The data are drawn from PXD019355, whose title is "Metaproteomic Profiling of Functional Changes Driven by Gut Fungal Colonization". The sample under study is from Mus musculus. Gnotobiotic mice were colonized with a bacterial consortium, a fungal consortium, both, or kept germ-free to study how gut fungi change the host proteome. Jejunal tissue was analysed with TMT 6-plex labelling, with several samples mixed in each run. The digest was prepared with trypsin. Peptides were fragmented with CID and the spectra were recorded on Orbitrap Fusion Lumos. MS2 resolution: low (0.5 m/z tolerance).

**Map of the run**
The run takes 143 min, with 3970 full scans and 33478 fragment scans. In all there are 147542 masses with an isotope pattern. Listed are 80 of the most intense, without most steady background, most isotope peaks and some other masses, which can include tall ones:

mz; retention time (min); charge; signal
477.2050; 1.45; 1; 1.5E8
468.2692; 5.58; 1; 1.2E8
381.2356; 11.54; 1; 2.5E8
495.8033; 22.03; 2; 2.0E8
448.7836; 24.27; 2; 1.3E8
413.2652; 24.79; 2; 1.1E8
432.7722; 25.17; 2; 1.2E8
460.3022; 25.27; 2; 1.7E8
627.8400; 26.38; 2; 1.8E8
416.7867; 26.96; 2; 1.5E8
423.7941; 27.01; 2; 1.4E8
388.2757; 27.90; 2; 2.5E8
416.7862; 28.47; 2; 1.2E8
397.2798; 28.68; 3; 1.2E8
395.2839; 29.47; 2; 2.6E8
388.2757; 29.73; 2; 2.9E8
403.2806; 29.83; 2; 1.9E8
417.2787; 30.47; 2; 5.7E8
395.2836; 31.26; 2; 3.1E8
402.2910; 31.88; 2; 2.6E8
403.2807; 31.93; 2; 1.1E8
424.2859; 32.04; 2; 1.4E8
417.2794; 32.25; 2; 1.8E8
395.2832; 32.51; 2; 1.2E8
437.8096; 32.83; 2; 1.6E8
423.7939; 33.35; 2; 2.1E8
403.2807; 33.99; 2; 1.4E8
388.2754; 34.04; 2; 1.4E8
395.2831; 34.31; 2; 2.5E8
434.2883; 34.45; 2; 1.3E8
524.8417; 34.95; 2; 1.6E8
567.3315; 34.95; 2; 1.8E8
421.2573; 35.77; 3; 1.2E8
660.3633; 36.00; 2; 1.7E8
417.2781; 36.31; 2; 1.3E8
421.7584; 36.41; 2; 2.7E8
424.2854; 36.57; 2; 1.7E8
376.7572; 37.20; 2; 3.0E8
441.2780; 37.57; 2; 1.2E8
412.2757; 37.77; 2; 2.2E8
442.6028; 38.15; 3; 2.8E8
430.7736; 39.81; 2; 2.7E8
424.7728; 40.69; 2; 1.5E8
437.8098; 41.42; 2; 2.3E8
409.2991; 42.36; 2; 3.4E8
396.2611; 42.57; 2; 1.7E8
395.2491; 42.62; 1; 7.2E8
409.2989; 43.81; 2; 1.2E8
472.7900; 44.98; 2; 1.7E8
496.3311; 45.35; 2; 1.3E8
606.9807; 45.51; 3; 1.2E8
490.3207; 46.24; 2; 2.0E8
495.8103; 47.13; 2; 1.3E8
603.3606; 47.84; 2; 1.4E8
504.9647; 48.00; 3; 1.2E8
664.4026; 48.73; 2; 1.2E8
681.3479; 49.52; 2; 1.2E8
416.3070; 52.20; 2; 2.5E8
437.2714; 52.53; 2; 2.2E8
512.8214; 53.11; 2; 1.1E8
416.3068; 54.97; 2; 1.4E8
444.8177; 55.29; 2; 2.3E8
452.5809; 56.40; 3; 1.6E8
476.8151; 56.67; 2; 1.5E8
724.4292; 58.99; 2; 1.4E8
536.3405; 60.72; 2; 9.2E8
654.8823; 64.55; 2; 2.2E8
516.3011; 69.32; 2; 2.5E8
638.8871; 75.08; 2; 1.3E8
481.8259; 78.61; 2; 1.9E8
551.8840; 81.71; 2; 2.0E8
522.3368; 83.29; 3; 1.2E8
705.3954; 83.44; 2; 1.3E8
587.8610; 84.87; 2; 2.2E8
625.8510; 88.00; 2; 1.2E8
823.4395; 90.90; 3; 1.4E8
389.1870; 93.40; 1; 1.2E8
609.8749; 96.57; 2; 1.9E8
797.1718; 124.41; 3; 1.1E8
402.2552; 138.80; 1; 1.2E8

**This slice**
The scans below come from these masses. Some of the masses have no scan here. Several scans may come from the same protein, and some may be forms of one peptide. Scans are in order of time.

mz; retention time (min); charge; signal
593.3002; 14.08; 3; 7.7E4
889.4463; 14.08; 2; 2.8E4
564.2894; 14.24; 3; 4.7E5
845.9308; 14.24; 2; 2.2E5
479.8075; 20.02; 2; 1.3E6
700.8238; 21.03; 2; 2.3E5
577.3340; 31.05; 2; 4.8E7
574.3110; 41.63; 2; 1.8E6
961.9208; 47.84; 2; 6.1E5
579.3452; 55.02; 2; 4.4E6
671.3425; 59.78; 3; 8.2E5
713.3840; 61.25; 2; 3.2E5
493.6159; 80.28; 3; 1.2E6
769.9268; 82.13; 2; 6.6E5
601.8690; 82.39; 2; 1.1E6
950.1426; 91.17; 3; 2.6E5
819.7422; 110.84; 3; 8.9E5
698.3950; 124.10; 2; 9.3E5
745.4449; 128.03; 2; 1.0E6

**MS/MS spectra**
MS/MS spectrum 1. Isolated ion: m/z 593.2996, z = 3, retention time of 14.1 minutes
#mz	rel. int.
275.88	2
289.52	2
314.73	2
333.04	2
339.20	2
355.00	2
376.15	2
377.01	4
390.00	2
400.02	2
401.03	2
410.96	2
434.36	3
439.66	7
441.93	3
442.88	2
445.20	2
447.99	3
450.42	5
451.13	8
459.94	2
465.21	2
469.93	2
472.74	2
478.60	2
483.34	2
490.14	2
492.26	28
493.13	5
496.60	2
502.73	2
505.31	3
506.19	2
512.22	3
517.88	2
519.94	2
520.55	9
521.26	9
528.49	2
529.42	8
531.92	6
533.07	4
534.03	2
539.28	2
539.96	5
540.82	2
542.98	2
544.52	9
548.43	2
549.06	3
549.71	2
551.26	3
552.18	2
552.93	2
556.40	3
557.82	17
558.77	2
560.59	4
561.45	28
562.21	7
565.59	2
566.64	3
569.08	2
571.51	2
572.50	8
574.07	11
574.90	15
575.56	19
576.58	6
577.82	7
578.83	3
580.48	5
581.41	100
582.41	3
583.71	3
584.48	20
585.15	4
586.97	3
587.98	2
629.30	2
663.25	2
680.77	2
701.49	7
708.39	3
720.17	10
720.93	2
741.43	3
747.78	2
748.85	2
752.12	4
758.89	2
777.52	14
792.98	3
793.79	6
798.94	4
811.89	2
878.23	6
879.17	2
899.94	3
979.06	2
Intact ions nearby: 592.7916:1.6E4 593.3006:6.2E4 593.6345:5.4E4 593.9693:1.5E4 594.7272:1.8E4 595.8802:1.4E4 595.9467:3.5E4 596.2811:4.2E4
Ion assignments:
mz,ion
377.01,y3
663.25,y6
720.17,y7
878.23,y9
574.07,b3
492.26,b7-H2O^2
520.55,b8-H2O^2
879.17,y9 isotope
Match: [TMT6plex]-SEQPQTTGGSQATTR
Estimated confidence: 90%
Could also be: none in contention
Source protein: Ladinin-1 (Lad1, P57016)

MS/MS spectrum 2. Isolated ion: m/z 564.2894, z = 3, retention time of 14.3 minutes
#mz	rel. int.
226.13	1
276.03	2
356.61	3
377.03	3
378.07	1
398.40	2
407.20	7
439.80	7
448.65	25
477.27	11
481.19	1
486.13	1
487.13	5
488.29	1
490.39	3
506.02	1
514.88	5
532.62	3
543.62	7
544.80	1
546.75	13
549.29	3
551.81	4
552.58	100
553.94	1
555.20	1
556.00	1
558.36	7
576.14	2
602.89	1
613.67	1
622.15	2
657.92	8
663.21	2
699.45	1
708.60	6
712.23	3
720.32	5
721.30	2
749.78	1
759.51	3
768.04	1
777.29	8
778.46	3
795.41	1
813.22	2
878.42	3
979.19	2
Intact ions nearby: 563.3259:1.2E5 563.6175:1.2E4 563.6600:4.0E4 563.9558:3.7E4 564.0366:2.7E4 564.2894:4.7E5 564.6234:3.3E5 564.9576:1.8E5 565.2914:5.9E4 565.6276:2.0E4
Relative to scan 1, the neutral mass is about 87.03 Da lighter. The peaks in common include that scan's y3, y7 and y9. Shifted by that mass: that scan's b3 to 487.13 (b2 here).
Ion assignments:
mz,ion
276.03,y2
377.03,y3
720.32,y7
777.29,y8
878.42,y9
439.80,y9^2
979.19,y10
490.39,y10^2
487.13,b2
712.23,b4
813.22,b5
514.88,b8^2
622.15,b10^2
477.27,b7-H2O^2
549.29,b9-H2O^2
657.92,b11^2 or y13-H2O^2
488.29,b2 isotope
721.30,y7 isotope
778.46,y8 isotope
Match: [TMT6plex]-EQPQTTGGSQATTR
Estimated confidence: 99%
Could also be: none in contention
Source protein: Ladinin-1 (Lad1, P57016)

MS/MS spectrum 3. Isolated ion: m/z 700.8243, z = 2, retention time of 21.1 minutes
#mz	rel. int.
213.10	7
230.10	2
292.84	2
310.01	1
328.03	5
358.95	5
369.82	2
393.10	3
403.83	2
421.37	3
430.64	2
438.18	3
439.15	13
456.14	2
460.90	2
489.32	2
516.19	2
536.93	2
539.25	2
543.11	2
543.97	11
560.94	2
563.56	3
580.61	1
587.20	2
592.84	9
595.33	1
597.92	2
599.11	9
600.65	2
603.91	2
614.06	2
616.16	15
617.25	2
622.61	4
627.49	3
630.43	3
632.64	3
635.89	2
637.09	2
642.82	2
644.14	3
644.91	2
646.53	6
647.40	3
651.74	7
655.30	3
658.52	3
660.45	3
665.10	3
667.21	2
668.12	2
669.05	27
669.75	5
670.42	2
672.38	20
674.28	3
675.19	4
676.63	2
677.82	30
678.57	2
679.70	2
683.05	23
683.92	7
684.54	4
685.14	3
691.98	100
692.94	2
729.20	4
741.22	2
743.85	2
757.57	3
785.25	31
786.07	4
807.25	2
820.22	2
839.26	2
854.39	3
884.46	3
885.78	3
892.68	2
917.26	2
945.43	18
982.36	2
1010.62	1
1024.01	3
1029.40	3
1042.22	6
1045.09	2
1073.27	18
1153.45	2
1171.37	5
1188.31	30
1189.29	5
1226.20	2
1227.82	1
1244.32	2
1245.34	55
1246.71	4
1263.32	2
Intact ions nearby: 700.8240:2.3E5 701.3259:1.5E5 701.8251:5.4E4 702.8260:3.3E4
Ion assignments:
mz,ion
213.10,y2
328.03,y3
616.16,y5
729.20,y6
1042.22,y9
358.95,b1
543.97,b3
672.38,b4
785.25,b5
945.43,b6
1073.27,b7
1188.31,b8
1245.34,b9
439.15,y4-NH3
597.92,y5-H2O
599.11,y5-NH3
839.26,y7-H2O
1171.37,b8-NH3
644.14,a4
691.98,precursor-H2O^2
617.25,y5 isotope
786.07,b5 isotope
1189.29,b8 isotope
Match: [TMT6plex]-EGQQLC[Carbamidomethyl]QDGH
Estimated confidence: 99%
Could also be: none in contention
Source protein: 2-hydroxyacyl-CoA lyase 2 (Ilvbl, Q8BU33)

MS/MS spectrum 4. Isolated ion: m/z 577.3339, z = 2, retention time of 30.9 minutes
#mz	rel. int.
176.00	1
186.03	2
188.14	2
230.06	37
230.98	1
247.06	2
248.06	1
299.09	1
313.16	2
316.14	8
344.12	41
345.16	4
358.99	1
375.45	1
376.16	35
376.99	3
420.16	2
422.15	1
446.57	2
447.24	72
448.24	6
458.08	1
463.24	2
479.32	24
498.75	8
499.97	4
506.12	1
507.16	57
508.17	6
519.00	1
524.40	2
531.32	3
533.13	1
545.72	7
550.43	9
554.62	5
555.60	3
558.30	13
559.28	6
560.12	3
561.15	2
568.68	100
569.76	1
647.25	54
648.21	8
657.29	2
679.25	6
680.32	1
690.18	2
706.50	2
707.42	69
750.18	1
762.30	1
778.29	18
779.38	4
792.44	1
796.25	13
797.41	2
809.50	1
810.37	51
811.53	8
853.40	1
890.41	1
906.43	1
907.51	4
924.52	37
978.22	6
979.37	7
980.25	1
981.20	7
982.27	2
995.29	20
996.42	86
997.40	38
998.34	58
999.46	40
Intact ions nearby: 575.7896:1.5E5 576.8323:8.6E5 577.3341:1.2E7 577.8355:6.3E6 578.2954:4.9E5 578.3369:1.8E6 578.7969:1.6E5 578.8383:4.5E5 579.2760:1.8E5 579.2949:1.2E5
Ion assignments: no ion series assigned
Match: unidentified

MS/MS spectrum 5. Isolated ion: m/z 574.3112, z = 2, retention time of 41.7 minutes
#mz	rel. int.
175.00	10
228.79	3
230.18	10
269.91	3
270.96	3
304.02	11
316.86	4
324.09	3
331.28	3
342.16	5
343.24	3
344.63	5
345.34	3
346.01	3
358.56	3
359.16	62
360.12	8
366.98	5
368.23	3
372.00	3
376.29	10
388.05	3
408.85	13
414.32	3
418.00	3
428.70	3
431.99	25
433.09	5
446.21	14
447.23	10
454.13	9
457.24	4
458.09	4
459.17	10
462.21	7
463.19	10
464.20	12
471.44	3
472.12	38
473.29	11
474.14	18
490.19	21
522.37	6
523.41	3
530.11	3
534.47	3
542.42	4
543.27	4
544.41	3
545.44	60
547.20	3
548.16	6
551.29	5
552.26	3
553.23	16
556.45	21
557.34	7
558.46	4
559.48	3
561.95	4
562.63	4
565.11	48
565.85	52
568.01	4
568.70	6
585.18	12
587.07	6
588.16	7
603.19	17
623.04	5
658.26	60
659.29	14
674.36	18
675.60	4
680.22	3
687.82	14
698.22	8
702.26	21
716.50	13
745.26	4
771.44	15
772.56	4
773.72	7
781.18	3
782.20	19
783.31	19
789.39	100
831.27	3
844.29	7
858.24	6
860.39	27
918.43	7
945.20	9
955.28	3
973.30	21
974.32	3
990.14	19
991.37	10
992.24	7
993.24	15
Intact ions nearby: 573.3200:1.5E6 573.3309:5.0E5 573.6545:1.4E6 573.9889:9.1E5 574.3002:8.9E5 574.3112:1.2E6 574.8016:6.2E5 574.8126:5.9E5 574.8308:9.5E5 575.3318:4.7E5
Ion assignments:
mz,ion
175.00,y1
359.16,y3
474.14,y4
603.19,y5
702.26,y6
831.27,y7
446.21,b2
545.44,b3
674.36,b4
789.39,b5
860.39,b6
973.30,b7
342.16,y3-NH3
585.18,y5-H2O
771.44,b5-H2O
565.11,precursor-H2O^2
360.12,y3 isotope
772.56,b5-H2O isotope
974.32,b7 isotope
Match: [TMT6plex]-SEVEDAIR
Estimated confidence: 99%
Could also be: none in contention
Source protein: Angiotensin-converting enzyme 2 (Ace2, Q8R0I0)

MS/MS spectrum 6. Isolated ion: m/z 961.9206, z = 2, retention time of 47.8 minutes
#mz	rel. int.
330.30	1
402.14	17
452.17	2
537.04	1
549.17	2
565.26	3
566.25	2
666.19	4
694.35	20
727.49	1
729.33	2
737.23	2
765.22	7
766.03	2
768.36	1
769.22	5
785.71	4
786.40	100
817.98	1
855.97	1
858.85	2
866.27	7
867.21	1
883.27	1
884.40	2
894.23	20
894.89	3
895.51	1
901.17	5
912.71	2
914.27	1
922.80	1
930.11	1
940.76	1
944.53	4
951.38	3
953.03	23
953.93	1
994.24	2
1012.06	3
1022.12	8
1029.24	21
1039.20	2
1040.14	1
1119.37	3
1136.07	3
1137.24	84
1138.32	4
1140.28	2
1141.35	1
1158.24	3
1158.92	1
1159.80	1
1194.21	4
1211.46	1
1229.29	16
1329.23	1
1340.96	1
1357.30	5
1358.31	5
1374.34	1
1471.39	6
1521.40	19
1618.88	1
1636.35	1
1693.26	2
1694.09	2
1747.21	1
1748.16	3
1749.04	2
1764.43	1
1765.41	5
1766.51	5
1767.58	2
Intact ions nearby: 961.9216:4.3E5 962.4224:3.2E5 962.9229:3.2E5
Ion assignments:
mz,ion
786.40,y6
901.17,y7
1029.24,y9
1158.24,y10
1229.29,y11
1521.40,y13
402.14,b2
565.26,b3
694.35,b4
765.22,b5
894.23,b6
951.38,b7
1022.12,b8
1137.24,b9
1194.21,b10
1357.30,b11
1471.39,b12
769.22,y6-NH3
1012.06,y9-NH3
1119.37,b9-H2O
666.19,a4
737.23,a5
866.27,a6
953.03,precursor-H2O^2
766.03,b5 isotope
1138.32,b9 isotope
Match: [TMT6plex]-GDYEAEGADGYNYNR
Estimated confidence: 99%
Could also be: none in contention
Source protein: Angiotensin-converting enzyme 2 (Ace2, Q8R0I0)

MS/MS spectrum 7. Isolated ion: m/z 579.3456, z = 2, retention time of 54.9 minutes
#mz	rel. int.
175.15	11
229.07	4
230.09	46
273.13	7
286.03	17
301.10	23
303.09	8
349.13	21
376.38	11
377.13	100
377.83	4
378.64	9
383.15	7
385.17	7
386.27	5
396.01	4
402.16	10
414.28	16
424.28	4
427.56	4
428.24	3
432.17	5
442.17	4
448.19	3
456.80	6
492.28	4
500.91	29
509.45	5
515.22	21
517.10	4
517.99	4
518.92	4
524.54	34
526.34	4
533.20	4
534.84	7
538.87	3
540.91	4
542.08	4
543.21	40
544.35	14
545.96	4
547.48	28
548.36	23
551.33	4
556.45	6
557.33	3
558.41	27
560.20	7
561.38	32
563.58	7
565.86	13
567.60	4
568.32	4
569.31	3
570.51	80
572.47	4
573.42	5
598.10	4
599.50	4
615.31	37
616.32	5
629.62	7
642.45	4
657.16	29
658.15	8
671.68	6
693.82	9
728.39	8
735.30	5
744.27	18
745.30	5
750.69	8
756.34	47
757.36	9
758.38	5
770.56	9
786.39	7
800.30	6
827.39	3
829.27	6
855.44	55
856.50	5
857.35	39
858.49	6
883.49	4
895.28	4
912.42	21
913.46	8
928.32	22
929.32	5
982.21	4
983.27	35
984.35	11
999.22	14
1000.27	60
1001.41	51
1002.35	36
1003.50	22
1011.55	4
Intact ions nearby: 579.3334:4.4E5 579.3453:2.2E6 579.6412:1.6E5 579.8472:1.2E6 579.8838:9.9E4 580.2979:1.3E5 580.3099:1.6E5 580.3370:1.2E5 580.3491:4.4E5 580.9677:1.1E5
Ion assignments:
mz,ion
175.15,y1
303.09,y3
402.16,y4
615.31,y6
744.27,y7
857.35,y8
301.10,b1
414.28,b2
543.21,b3
657.16,b4
756.34,b5
855.44,b6
912.42,b7
286.03,y3-NH3
273.13,a1
515.22,a3
728.39,a5
827.39,a6
570.51,precursor-H2O^2
544.35,b3 isotope
616.32,y6 isotope
658.15,b4 isotope
745.30,y7 isotope
757.36,b5 isotope
856.50,b6 isotope
858.49,y8 isotope
913.46,b7 isotope
Match: [TMT6plex]-ALENVVGAR
Estimated confidence: 99%
Could also be: none in contention
Source protein: Angiotensin-converting enzyme 2 (Ace2, Q8R0I0)

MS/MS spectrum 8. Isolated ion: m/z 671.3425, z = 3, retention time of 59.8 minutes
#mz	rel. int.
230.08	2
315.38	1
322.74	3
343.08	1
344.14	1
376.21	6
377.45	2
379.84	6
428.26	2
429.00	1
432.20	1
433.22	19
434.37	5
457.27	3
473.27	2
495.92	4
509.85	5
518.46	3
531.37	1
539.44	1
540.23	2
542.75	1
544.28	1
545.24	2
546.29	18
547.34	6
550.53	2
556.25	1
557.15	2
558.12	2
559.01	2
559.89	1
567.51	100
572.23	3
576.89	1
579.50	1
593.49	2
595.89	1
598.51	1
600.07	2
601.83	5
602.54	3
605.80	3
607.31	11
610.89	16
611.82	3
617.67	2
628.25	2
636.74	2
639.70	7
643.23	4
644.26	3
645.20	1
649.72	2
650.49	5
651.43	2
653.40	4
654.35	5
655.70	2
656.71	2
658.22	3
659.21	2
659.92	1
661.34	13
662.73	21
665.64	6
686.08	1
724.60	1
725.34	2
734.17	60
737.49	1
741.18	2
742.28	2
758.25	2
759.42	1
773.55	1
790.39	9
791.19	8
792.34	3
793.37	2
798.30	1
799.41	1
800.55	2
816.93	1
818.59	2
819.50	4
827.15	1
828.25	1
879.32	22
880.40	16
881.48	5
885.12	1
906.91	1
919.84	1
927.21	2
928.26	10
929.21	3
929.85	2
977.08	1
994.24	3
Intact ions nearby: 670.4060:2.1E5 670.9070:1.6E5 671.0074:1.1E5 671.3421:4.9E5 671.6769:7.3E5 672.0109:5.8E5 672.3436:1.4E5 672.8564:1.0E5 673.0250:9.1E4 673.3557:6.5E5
Ion assignments:
mz,ion
376.21,y1
433.22,y2
546.29,y3
661.34,y4
879.32,y6
758.25,b4
509.85,b6^2
567.51,b7^2
610.89,b8^2
734.17,b10^2
790.39,b11^2
434.37,y2 isotope
547.34,y3 isotope
759.42,b4 isotope
Match: [TMT6plex]-REENPYDSMDIGK[TMT6plex]
Estimated confidence: 99%
Could also be: none in contention
Source protein: Angiotensin-converting enzyme 2 (Ace2, Q8R0I0)

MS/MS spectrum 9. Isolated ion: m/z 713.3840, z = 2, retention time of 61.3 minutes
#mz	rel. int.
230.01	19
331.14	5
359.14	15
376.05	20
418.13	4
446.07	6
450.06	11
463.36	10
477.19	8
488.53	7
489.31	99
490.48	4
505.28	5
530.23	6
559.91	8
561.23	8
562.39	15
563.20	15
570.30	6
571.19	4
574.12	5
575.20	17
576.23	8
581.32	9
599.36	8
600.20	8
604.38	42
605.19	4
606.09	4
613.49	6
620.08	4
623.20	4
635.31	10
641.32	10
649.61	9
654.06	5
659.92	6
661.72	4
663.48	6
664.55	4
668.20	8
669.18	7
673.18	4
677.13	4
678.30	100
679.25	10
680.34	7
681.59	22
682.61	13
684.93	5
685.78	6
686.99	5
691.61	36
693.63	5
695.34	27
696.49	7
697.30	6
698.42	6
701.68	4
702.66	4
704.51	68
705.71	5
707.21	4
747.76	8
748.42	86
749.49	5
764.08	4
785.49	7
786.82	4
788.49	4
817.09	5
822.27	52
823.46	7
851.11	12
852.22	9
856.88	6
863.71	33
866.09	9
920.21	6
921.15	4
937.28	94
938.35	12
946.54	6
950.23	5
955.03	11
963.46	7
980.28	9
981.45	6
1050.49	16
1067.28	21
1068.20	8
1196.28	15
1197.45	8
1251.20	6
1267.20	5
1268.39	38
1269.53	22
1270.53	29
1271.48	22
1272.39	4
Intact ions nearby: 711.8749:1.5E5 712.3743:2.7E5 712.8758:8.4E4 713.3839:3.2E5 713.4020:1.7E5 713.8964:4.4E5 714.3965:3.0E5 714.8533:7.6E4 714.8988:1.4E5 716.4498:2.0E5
Ion assignments:
mz,ion
376.05,y1
489.31,y2
604.38,y3
980.28,y6
1067.28,y7
359.14,b1
446.07,b2
707.21,b4
822.27,b5
937.28,b6
1050.49,b7
963.46,y6-NH3
920.21,b6-NH3
331.14,a1
418.13,a2
704.51,precursor-H2O^2
490.48,y2 isotope
605.19,y3 isotope
823.46,b5 isotope
921.15,b6-NH3 isotope
938.35,b6 isotope
981.45,y6 isotope
1068.20,y7 isotope
Match: [TMT6plex]-ESNFDDIK[TMT6plex]
Estimated confidence: 99%
Could also be: none in contention
Source protein: Dihydropyrimidine dehydrogenase [NADP(+)] (Dpyd, Q8CHR6)

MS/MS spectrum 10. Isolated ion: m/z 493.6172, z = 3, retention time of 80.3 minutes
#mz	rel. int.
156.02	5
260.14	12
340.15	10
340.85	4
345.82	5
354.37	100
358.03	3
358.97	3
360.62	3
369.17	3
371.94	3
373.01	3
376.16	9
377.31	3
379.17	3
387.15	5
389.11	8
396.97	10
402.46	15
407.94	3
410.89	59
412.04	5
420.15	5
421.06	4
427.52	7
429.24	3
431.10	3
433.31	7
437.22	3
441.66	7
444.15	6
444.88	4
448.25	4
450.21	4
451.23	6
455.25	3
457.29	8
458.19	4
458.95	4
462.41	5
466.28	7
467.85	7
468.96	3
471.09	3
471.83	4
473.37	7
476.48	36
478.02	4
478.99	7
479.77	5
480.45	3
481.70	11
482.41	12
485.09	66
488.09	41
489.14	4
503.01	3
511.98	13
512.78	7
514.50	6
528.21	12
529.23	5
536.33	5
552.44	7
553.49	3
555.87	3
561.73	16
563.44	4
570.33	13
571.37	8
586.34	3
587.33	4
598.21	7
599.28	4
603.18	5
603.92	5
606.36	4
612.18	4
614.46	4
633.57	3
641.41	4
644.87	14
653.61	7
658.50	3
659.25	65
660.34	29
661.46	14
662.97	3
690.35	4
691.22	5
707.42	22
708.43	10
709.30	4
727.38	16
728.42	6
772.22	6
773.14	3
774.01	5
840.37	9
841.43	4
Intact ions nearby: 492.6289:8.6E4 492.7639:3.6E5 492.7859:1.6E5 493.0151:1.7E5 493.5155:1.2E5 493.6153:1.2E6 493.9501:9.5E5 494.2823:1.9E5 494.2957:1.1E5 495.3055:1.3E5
Ion assignments:
mz,ion
156.02,y1
358.03,y3
457.29,y4
528.21,y5
659.25,y6
570.33,b3
707.42,b4
354.37,b4^2
410.89,b5^2
476.48,b6^2
511.98,b7^2
561.73,b8^2
340.15,y3-H2O
529.23,y5 isotope
660.34,y6 isotope
708.43,b4 isotope
Match: [TMT6plex]-ILNHIMAVTTH
Estimated confidence: 99%
Could also be: none in contention
Source protein: NADH dehydrogenase [ubiquinone] iron-sulfur protein 2, mitochondrial (Ndufs2, Q91WD5)

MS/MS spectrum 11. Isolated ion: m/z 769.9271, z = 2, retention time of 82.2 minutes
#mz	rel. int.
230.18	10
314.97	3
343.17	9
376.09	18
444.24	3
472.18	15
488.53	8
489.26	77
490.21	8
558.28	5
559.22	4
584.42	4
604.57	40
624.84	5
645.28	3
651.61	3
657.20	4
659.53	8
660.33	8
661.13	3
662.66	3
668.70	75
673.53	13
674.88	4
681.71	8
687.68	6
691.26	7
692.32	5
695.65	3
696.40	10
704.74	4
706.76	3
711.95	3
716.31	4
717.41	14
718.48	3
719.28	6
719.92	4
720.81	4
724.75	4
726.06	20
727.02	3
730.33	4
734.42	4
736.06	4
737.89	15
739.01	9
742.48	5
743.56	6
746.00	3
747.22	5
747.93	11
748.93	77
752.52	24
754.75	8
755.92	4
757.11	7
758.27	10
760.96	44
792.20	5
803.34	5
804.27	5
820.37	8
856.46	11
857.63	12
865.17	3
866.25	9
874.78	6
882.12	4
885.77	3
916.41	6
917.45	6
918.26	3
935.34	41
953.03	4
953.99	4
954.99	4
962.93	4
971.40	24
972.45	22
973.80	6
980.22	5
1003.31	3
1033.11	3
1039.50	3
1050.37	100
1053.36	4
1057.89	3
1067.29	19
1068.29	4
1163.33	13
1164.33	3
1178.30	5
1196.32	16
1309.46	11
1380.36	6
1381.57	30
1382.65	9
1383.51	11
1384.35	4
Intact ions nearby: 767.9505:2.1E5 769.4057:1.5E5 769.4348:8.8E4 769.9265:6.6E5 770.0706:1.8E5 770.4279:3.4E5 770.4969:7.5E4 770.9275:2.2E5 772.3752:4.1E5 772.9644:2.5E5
Relative to scan 9, the neutral mass is about 113.09 Da heavier. The peaks in common include that scan's y1, y2, y3 and y7. Moved by the same mass: that scan's b1 to 472.18 (b2 here), b4 to 820.37 (b5 here), b5 to 935.34 (b6 here), b6 to 1050.37 (b7 here), b7 to 1163.33 (b8 here).
Ion assignments:
mz,ion
376.09,y1
489.26,y2
604.57,y3
719.28,y4
866.25,y5
1067.29,y7
1196.32,y8
343.17,b1
472.18,b2
820.37,b5
935.34,b6
1050.37,b7
1163.33,b8
803.34,b5-NH3
444.24,a2
760.96,precursor-H2O^2
490.21,y2 isotope
1068.29,y7 isotope
1164.33,b8 isotope
Match: [TMT6plex]-LESNFDDIK[TMT6plex]
Estimated confidence: 99%
Could also be: none in contention
Source protein: Dihydropyrimidine dehydrogenase [NADP(+)] (Dpyd, Q8CHR6)

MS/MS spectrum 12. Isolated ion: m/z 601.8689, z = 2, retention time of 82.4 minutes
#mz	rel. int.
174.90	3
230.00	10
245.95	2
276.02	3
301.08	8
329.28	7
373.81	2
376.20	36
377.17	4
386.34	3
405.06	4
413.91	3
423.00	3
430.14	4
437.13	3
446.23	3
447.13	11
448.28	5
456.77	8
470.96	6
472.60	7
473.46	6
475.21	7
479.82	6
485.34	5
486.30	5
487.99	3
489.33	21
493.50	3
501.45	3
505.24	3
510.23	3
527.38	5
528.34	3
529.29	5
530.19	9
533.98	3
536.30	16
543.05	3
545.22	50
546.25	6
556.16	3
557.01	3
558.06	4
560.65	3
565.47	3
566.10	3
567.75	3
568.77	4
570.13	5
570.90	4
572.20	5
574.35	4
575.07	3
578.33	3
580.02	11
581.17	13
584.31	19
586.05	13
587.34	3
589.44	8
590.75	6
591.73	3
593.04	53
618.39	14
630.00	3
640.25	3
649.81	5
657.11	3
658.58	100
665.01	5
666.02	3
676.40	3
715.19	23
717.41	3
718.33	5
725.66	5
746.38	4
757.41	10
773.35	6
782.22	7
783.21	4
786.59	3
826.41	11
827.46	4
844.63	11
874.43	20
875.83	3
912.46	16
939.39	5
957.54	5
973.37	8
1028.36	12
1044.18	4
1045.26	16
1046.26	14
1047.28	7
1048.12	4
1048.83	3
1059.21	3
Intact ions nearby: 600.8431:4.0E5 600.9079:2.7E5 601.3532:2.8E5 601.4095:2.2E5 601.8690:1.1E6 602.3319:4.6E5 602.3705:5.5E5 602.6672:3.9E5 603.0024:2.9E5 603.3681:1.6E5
Ion assignments:
mz,ion
446.23,y4
658.58,y6
773.35,y7
874.43,y8
329.28,b1
430.14,b2
757.41,b5
844.63,b6
957.54,b7
1028.36,b8
826.41,b6-H2O
545.22,y5 or b3
593.04,precursor-H2O^2
827.46,b6-H2O isotope
Match: [TMT6plex]-VTDIVSIAR
Estimated confidence: 99%
Could also be: none in contention
Source protein: Dihydropyrimidine dehydrogenase [NADP(+)] (Dpyd, Q8CHR6)

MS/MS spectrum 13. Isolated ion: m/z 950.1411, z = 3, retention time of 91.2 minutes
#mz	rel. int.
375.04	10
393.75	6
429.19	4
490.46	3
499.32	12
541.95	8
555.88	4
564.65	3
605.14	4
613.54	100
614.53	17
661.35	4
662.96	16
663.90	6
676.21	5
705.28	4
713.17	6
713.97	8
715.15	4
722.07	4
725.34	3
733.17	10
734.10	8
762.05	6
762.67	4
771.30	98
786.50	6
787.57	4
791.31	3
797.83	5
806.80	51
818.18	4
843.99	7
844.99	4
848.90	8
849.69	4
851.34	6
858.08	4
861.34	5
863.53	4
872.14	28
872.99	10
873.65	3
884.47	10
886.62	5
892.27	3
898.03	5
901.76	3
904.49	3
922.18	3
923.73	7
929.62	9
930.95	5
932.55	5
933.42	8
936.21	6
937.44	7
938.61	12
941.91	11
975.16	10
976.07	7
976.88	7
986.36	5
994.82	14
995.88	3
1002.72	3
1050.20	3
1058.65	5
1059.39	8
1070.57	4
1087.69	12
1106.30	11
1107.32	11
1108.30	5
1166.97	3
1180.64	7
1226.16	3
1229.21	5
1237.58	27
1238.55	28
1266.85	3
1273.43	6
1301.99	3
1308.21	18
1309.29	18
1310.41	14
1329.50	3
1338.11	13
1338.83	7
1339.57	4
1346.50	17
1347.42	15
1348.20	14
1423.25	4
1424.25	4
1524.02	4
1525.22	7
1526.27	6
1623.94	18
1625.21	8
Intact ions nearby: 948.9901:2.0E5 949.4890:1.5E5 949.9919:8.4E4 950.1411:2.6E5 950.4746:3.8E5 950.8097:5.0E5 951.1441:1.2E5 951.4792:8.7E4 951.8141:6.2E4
Ion assignments:
mz,ion
375.04,y3
676.21,y5
733.17,y6
861.34,y7
975.16,y8
1106.30,y9
1308.21,y11
429.19,b2
786.50,b3
499.32,b5^2
613.54,b7^2
662.96,b8^2
771.30,b10^2
806.80,b11^2
872.14,b12^2
937.44,b13^2
994.82,b14^2
1058.65,b15^2
1338.11,b20^2
1237.58,b18^2 or y10
976.07,y8 isotope
1309.29,y11 isotope
Match: [TMT6plex]-AQK[TMT6plex]PNIDVTDAMMNQGWDAER
Estimated confidence: 99%
Could also be: none in contention
Source protein: Angiotensin-converting enzyme 2 (Ace2, Q8R0I0)

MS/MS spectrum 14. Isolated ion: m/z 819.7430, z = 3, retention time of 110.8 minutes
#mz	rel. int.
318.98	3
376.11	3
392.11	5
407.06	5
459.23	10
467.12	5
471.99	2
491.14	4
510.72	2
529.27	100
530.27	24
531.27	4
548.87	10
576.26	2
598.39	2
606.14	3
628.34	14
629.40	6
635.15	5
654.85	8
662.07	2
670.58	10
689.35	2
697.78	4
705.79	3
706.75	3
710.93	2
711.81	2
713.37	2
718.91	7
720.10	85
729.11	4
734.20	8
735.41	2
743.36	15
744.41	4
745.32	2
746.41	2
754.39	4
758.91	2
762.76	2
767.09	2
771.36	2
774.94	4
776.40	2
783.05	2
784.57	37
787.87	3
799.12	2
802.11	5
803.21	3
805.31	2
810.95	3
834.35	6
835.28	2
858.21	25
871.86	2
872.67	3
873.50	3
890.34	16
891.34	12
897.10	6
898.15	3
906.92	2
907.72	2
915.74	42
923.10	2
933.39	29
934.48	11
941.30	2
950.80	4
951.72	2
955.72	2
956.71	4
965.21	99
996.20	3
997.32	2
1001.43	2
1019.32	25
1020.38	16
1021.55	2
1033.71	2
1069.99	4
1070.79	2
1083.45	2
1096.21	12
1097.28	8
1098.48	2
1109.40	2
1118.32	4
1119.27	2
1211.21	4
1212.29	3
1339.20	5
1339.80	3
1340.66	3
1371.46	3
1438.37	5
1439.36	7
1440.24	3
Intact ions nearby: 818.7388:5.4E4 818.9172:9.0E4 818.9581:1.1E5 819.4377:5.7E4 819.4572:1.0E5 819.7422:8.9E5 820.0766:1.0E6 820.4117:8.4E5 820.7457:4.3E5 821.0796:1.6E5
Ion assignments:
mz,ion
529.27,y5
628.34,y6
743.36,y7
890.34,y8
1019.32,y9
762.76,y13^2
459.23,b2
834.35,b5
933.39,b6
548.87,b7^2
670.58,b9^2
720.10,b10^2
784.57,b11^2
858.21,b12^2
915.74,b13^2
965.21,b14^2
1069.99,b16^2
1001.43,y9-H2O
530.27,y5 isotope
629.40,y6 isotope
744.41,y7 isotope
835.28,b5 isotope
891.34,y8 isotope
934.48,b6 isotope
1020.38,y9 isotope
Match: [TMT6plex]-TQPYDVYDQVEFDVPIGSR
Estimated confidence: 99%
Could also be: none in contention
Source protein: NADH dehydrogenase [ubiquinone] iron-sulfur protein 2, mitochondrial (Ndufs2, Q91WD5)

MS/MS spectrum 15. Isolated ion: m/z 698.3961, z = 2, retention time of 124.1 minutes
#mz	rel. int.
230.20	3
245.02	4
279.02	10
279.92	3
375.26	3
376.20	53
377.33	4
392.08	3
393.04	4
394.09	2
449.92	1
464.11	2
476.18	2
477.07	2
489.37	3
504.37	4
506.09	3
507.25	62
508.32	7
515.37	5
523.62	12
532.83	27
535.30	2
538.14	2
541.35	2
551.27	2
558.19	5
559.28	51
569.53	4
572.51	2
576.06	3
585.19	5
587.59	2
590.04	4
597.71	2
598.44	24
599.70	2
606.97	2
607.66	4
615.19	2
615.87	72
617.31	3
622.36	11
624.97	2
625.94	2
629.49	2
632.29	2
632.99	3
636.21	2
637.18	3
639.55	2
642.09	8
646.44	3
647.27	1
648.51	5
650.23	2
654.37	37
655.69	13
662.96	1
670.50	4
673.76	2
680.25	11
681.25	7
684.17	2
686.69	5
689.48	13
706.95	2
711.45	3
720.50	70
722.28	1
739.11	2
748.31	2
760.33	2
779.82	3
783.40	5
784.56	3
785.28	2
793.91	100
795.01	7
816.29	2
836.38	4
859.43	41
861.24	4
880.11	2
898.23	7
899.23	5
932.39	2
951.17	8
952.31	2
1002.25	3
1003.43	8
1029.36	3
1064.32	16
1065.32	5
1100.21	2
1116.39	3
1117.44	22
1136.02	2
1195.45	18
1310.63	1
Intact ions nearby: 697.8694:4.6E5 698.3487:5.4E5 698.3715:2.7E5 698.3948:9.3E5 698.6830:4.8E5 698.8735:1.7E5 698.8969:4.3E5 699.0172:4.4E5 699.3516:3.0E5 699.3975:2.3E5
Ion assignments:
mz,ion
279.02,y2
1003.43,y11
393.04,b1
932.39,b7
1117.44,b10
617.31,b4-H2O
1029.36,b9-NH3
689.48,precursor-H2O^2
Match: [TMT6plex]-YGNAILAGGAIF
Estimated confidence: 40%
Could also be: none in contention
Source protein: Cytochrome c oxidase subunit 7B, mitochondrial (Cox7b, P56393), if the peptide is right

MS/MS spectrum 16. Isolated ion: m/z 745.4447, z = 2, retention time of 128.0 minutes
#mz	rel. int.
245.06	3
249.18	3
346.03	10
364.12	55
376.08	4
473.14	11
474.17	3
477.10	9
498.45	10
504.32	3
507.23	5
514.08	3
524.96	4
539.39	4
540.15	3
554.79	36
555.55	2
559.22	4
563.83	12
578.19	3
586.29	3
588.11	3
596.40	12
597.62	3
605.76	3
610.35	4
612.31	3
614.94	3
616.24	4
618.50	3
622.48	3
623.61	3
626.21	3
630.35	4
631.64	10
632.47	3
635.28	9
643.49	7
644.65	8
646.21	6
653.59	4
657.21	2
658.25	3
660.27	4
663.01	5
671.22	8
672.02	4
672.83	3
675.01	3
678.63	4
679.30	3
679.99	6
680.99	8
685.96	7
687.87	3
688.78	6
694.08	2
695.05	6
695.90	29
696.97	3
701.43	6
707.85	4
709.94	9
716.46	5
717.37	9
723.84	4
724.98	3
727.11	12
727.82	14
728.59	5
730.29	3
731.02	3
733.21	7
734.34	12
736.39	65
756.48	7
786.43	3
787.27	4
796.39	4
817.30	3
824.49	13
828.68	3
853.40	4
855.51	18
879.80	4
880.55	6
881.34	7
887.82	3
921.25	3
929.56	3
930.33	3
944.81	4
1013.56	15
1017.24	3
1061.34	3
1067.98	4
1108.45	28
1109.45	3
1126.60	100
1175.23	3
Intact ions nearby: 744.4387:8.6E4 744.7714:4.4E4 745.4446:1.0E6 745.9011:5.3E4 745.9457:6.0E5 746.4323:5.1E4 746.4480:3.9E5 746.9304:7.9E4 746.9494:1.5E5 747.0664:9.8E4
Ion assignments:
mz,ion
364.12,y3
477.10,y4
578.19,y5
635.28,y6
734.34,y7
756.48,b5
855.51,b6
1013.56,b8
1126.60,b9
346.03,y3-H2O
626.21,b4-NH3
736.39,precursor-H2O^2
Match: [TMT6plex]-QALTIVGTLPFT
Estimated confidence: 99%
Could also be: none in contention
Source protein: Angiotensin-converting enzyme 2 (Ace2, Q8R0I0)

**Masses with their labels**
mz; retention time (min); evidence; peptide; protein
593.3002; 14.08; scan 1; [TMT6plex]-SEQPQTTGGSQATTR; Lad1
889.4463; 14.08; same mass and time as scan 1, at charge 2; [TMT6plex]-SEQPQTTGGSQATTR; Lad1
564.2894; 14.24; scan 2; [TMT6plex]-EQPQTTGGSQATTR; Lad1
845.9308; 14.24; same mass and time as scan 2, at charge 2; [TMT6plex]-EQPQTTGGSQATTR; Lad1
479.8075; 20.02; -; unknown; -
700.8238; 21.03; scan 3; [TMT6plex]-EGQQLC[Carbamidomethyl]QDGH; Ilvbl
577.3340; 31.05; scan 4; unknown; -
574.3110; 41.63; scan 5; [TMT6plex]-SEVEDAIR; Ace2
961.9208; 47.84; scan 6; [TMT6plex]-GDYEAEGADGYNYNR; Ace2
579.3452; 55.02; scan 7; [TMT6plex]-ALENVVGAR; Ace2
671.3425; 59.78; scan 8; [TMT6plex]-REENPYDSMDIGK[TMT6plex]; Ace2
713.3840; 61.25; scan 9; [TMT6plex]-ESNFDDIK[TMT6plex]; Dpyd
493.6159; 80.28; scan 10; [TMT6plex]-ILNHIMAVTTH; Ndufs2
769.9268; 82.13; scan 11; [TMT6plex]-LESNFDDIK[TMT6plex]; Dpyd
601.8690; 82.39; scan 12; [TMT6plex]-VTDIVSIAR; Dpyd
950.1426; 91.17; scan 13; [TMT6plex]-AQK[TMT6plex]PNIDVTDAMMNQGWDAER; Ace2
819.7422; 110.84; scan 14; [TMT6plex]-TQPYDVYDQVEFDVPIGSR; Ndufs2
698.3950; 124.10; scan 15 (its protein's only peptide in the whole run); [TMT6plex]-YGNAILAGGAIF (only a guess); Cox7b, if the peptide is right (rests on one peptide)
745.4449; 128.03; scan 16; [TMT6plex]-QALTIVGTLPFT; Ace2

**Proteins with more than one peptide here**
- Scans 1 and 2: 2 peptides of Ladinin-1 (Lad1, P57016). These scans cover residues 303-317 of its 528 residues.
- Scans 5, 6, 7, 8, 13 and 16: 6 peptides of Angiotensin-converting enzyme 2 (Ace2, Q8R0I0). These scans cover residues 205-219, 286-306, 442-453, 569-577, 698-705 and 776-788 of its 805 residues.
- Scans 9, 11 and 12: 3 peptides of Dihydropyrimidine dehydrogenase [NADP(+)] (Dpyd, Q8CHR6). These scans cover residues 55-63 and 714-722 of its 1025 residues.
- Scans 10 and 14: 2 peptides of NADH dehydrogenase [ubiquinone] iron-sulfur protein 2, mitochondrial (Ndufs2, Q91WD5). These scans cover residues 180-190 and 305-323 of its 463 residues.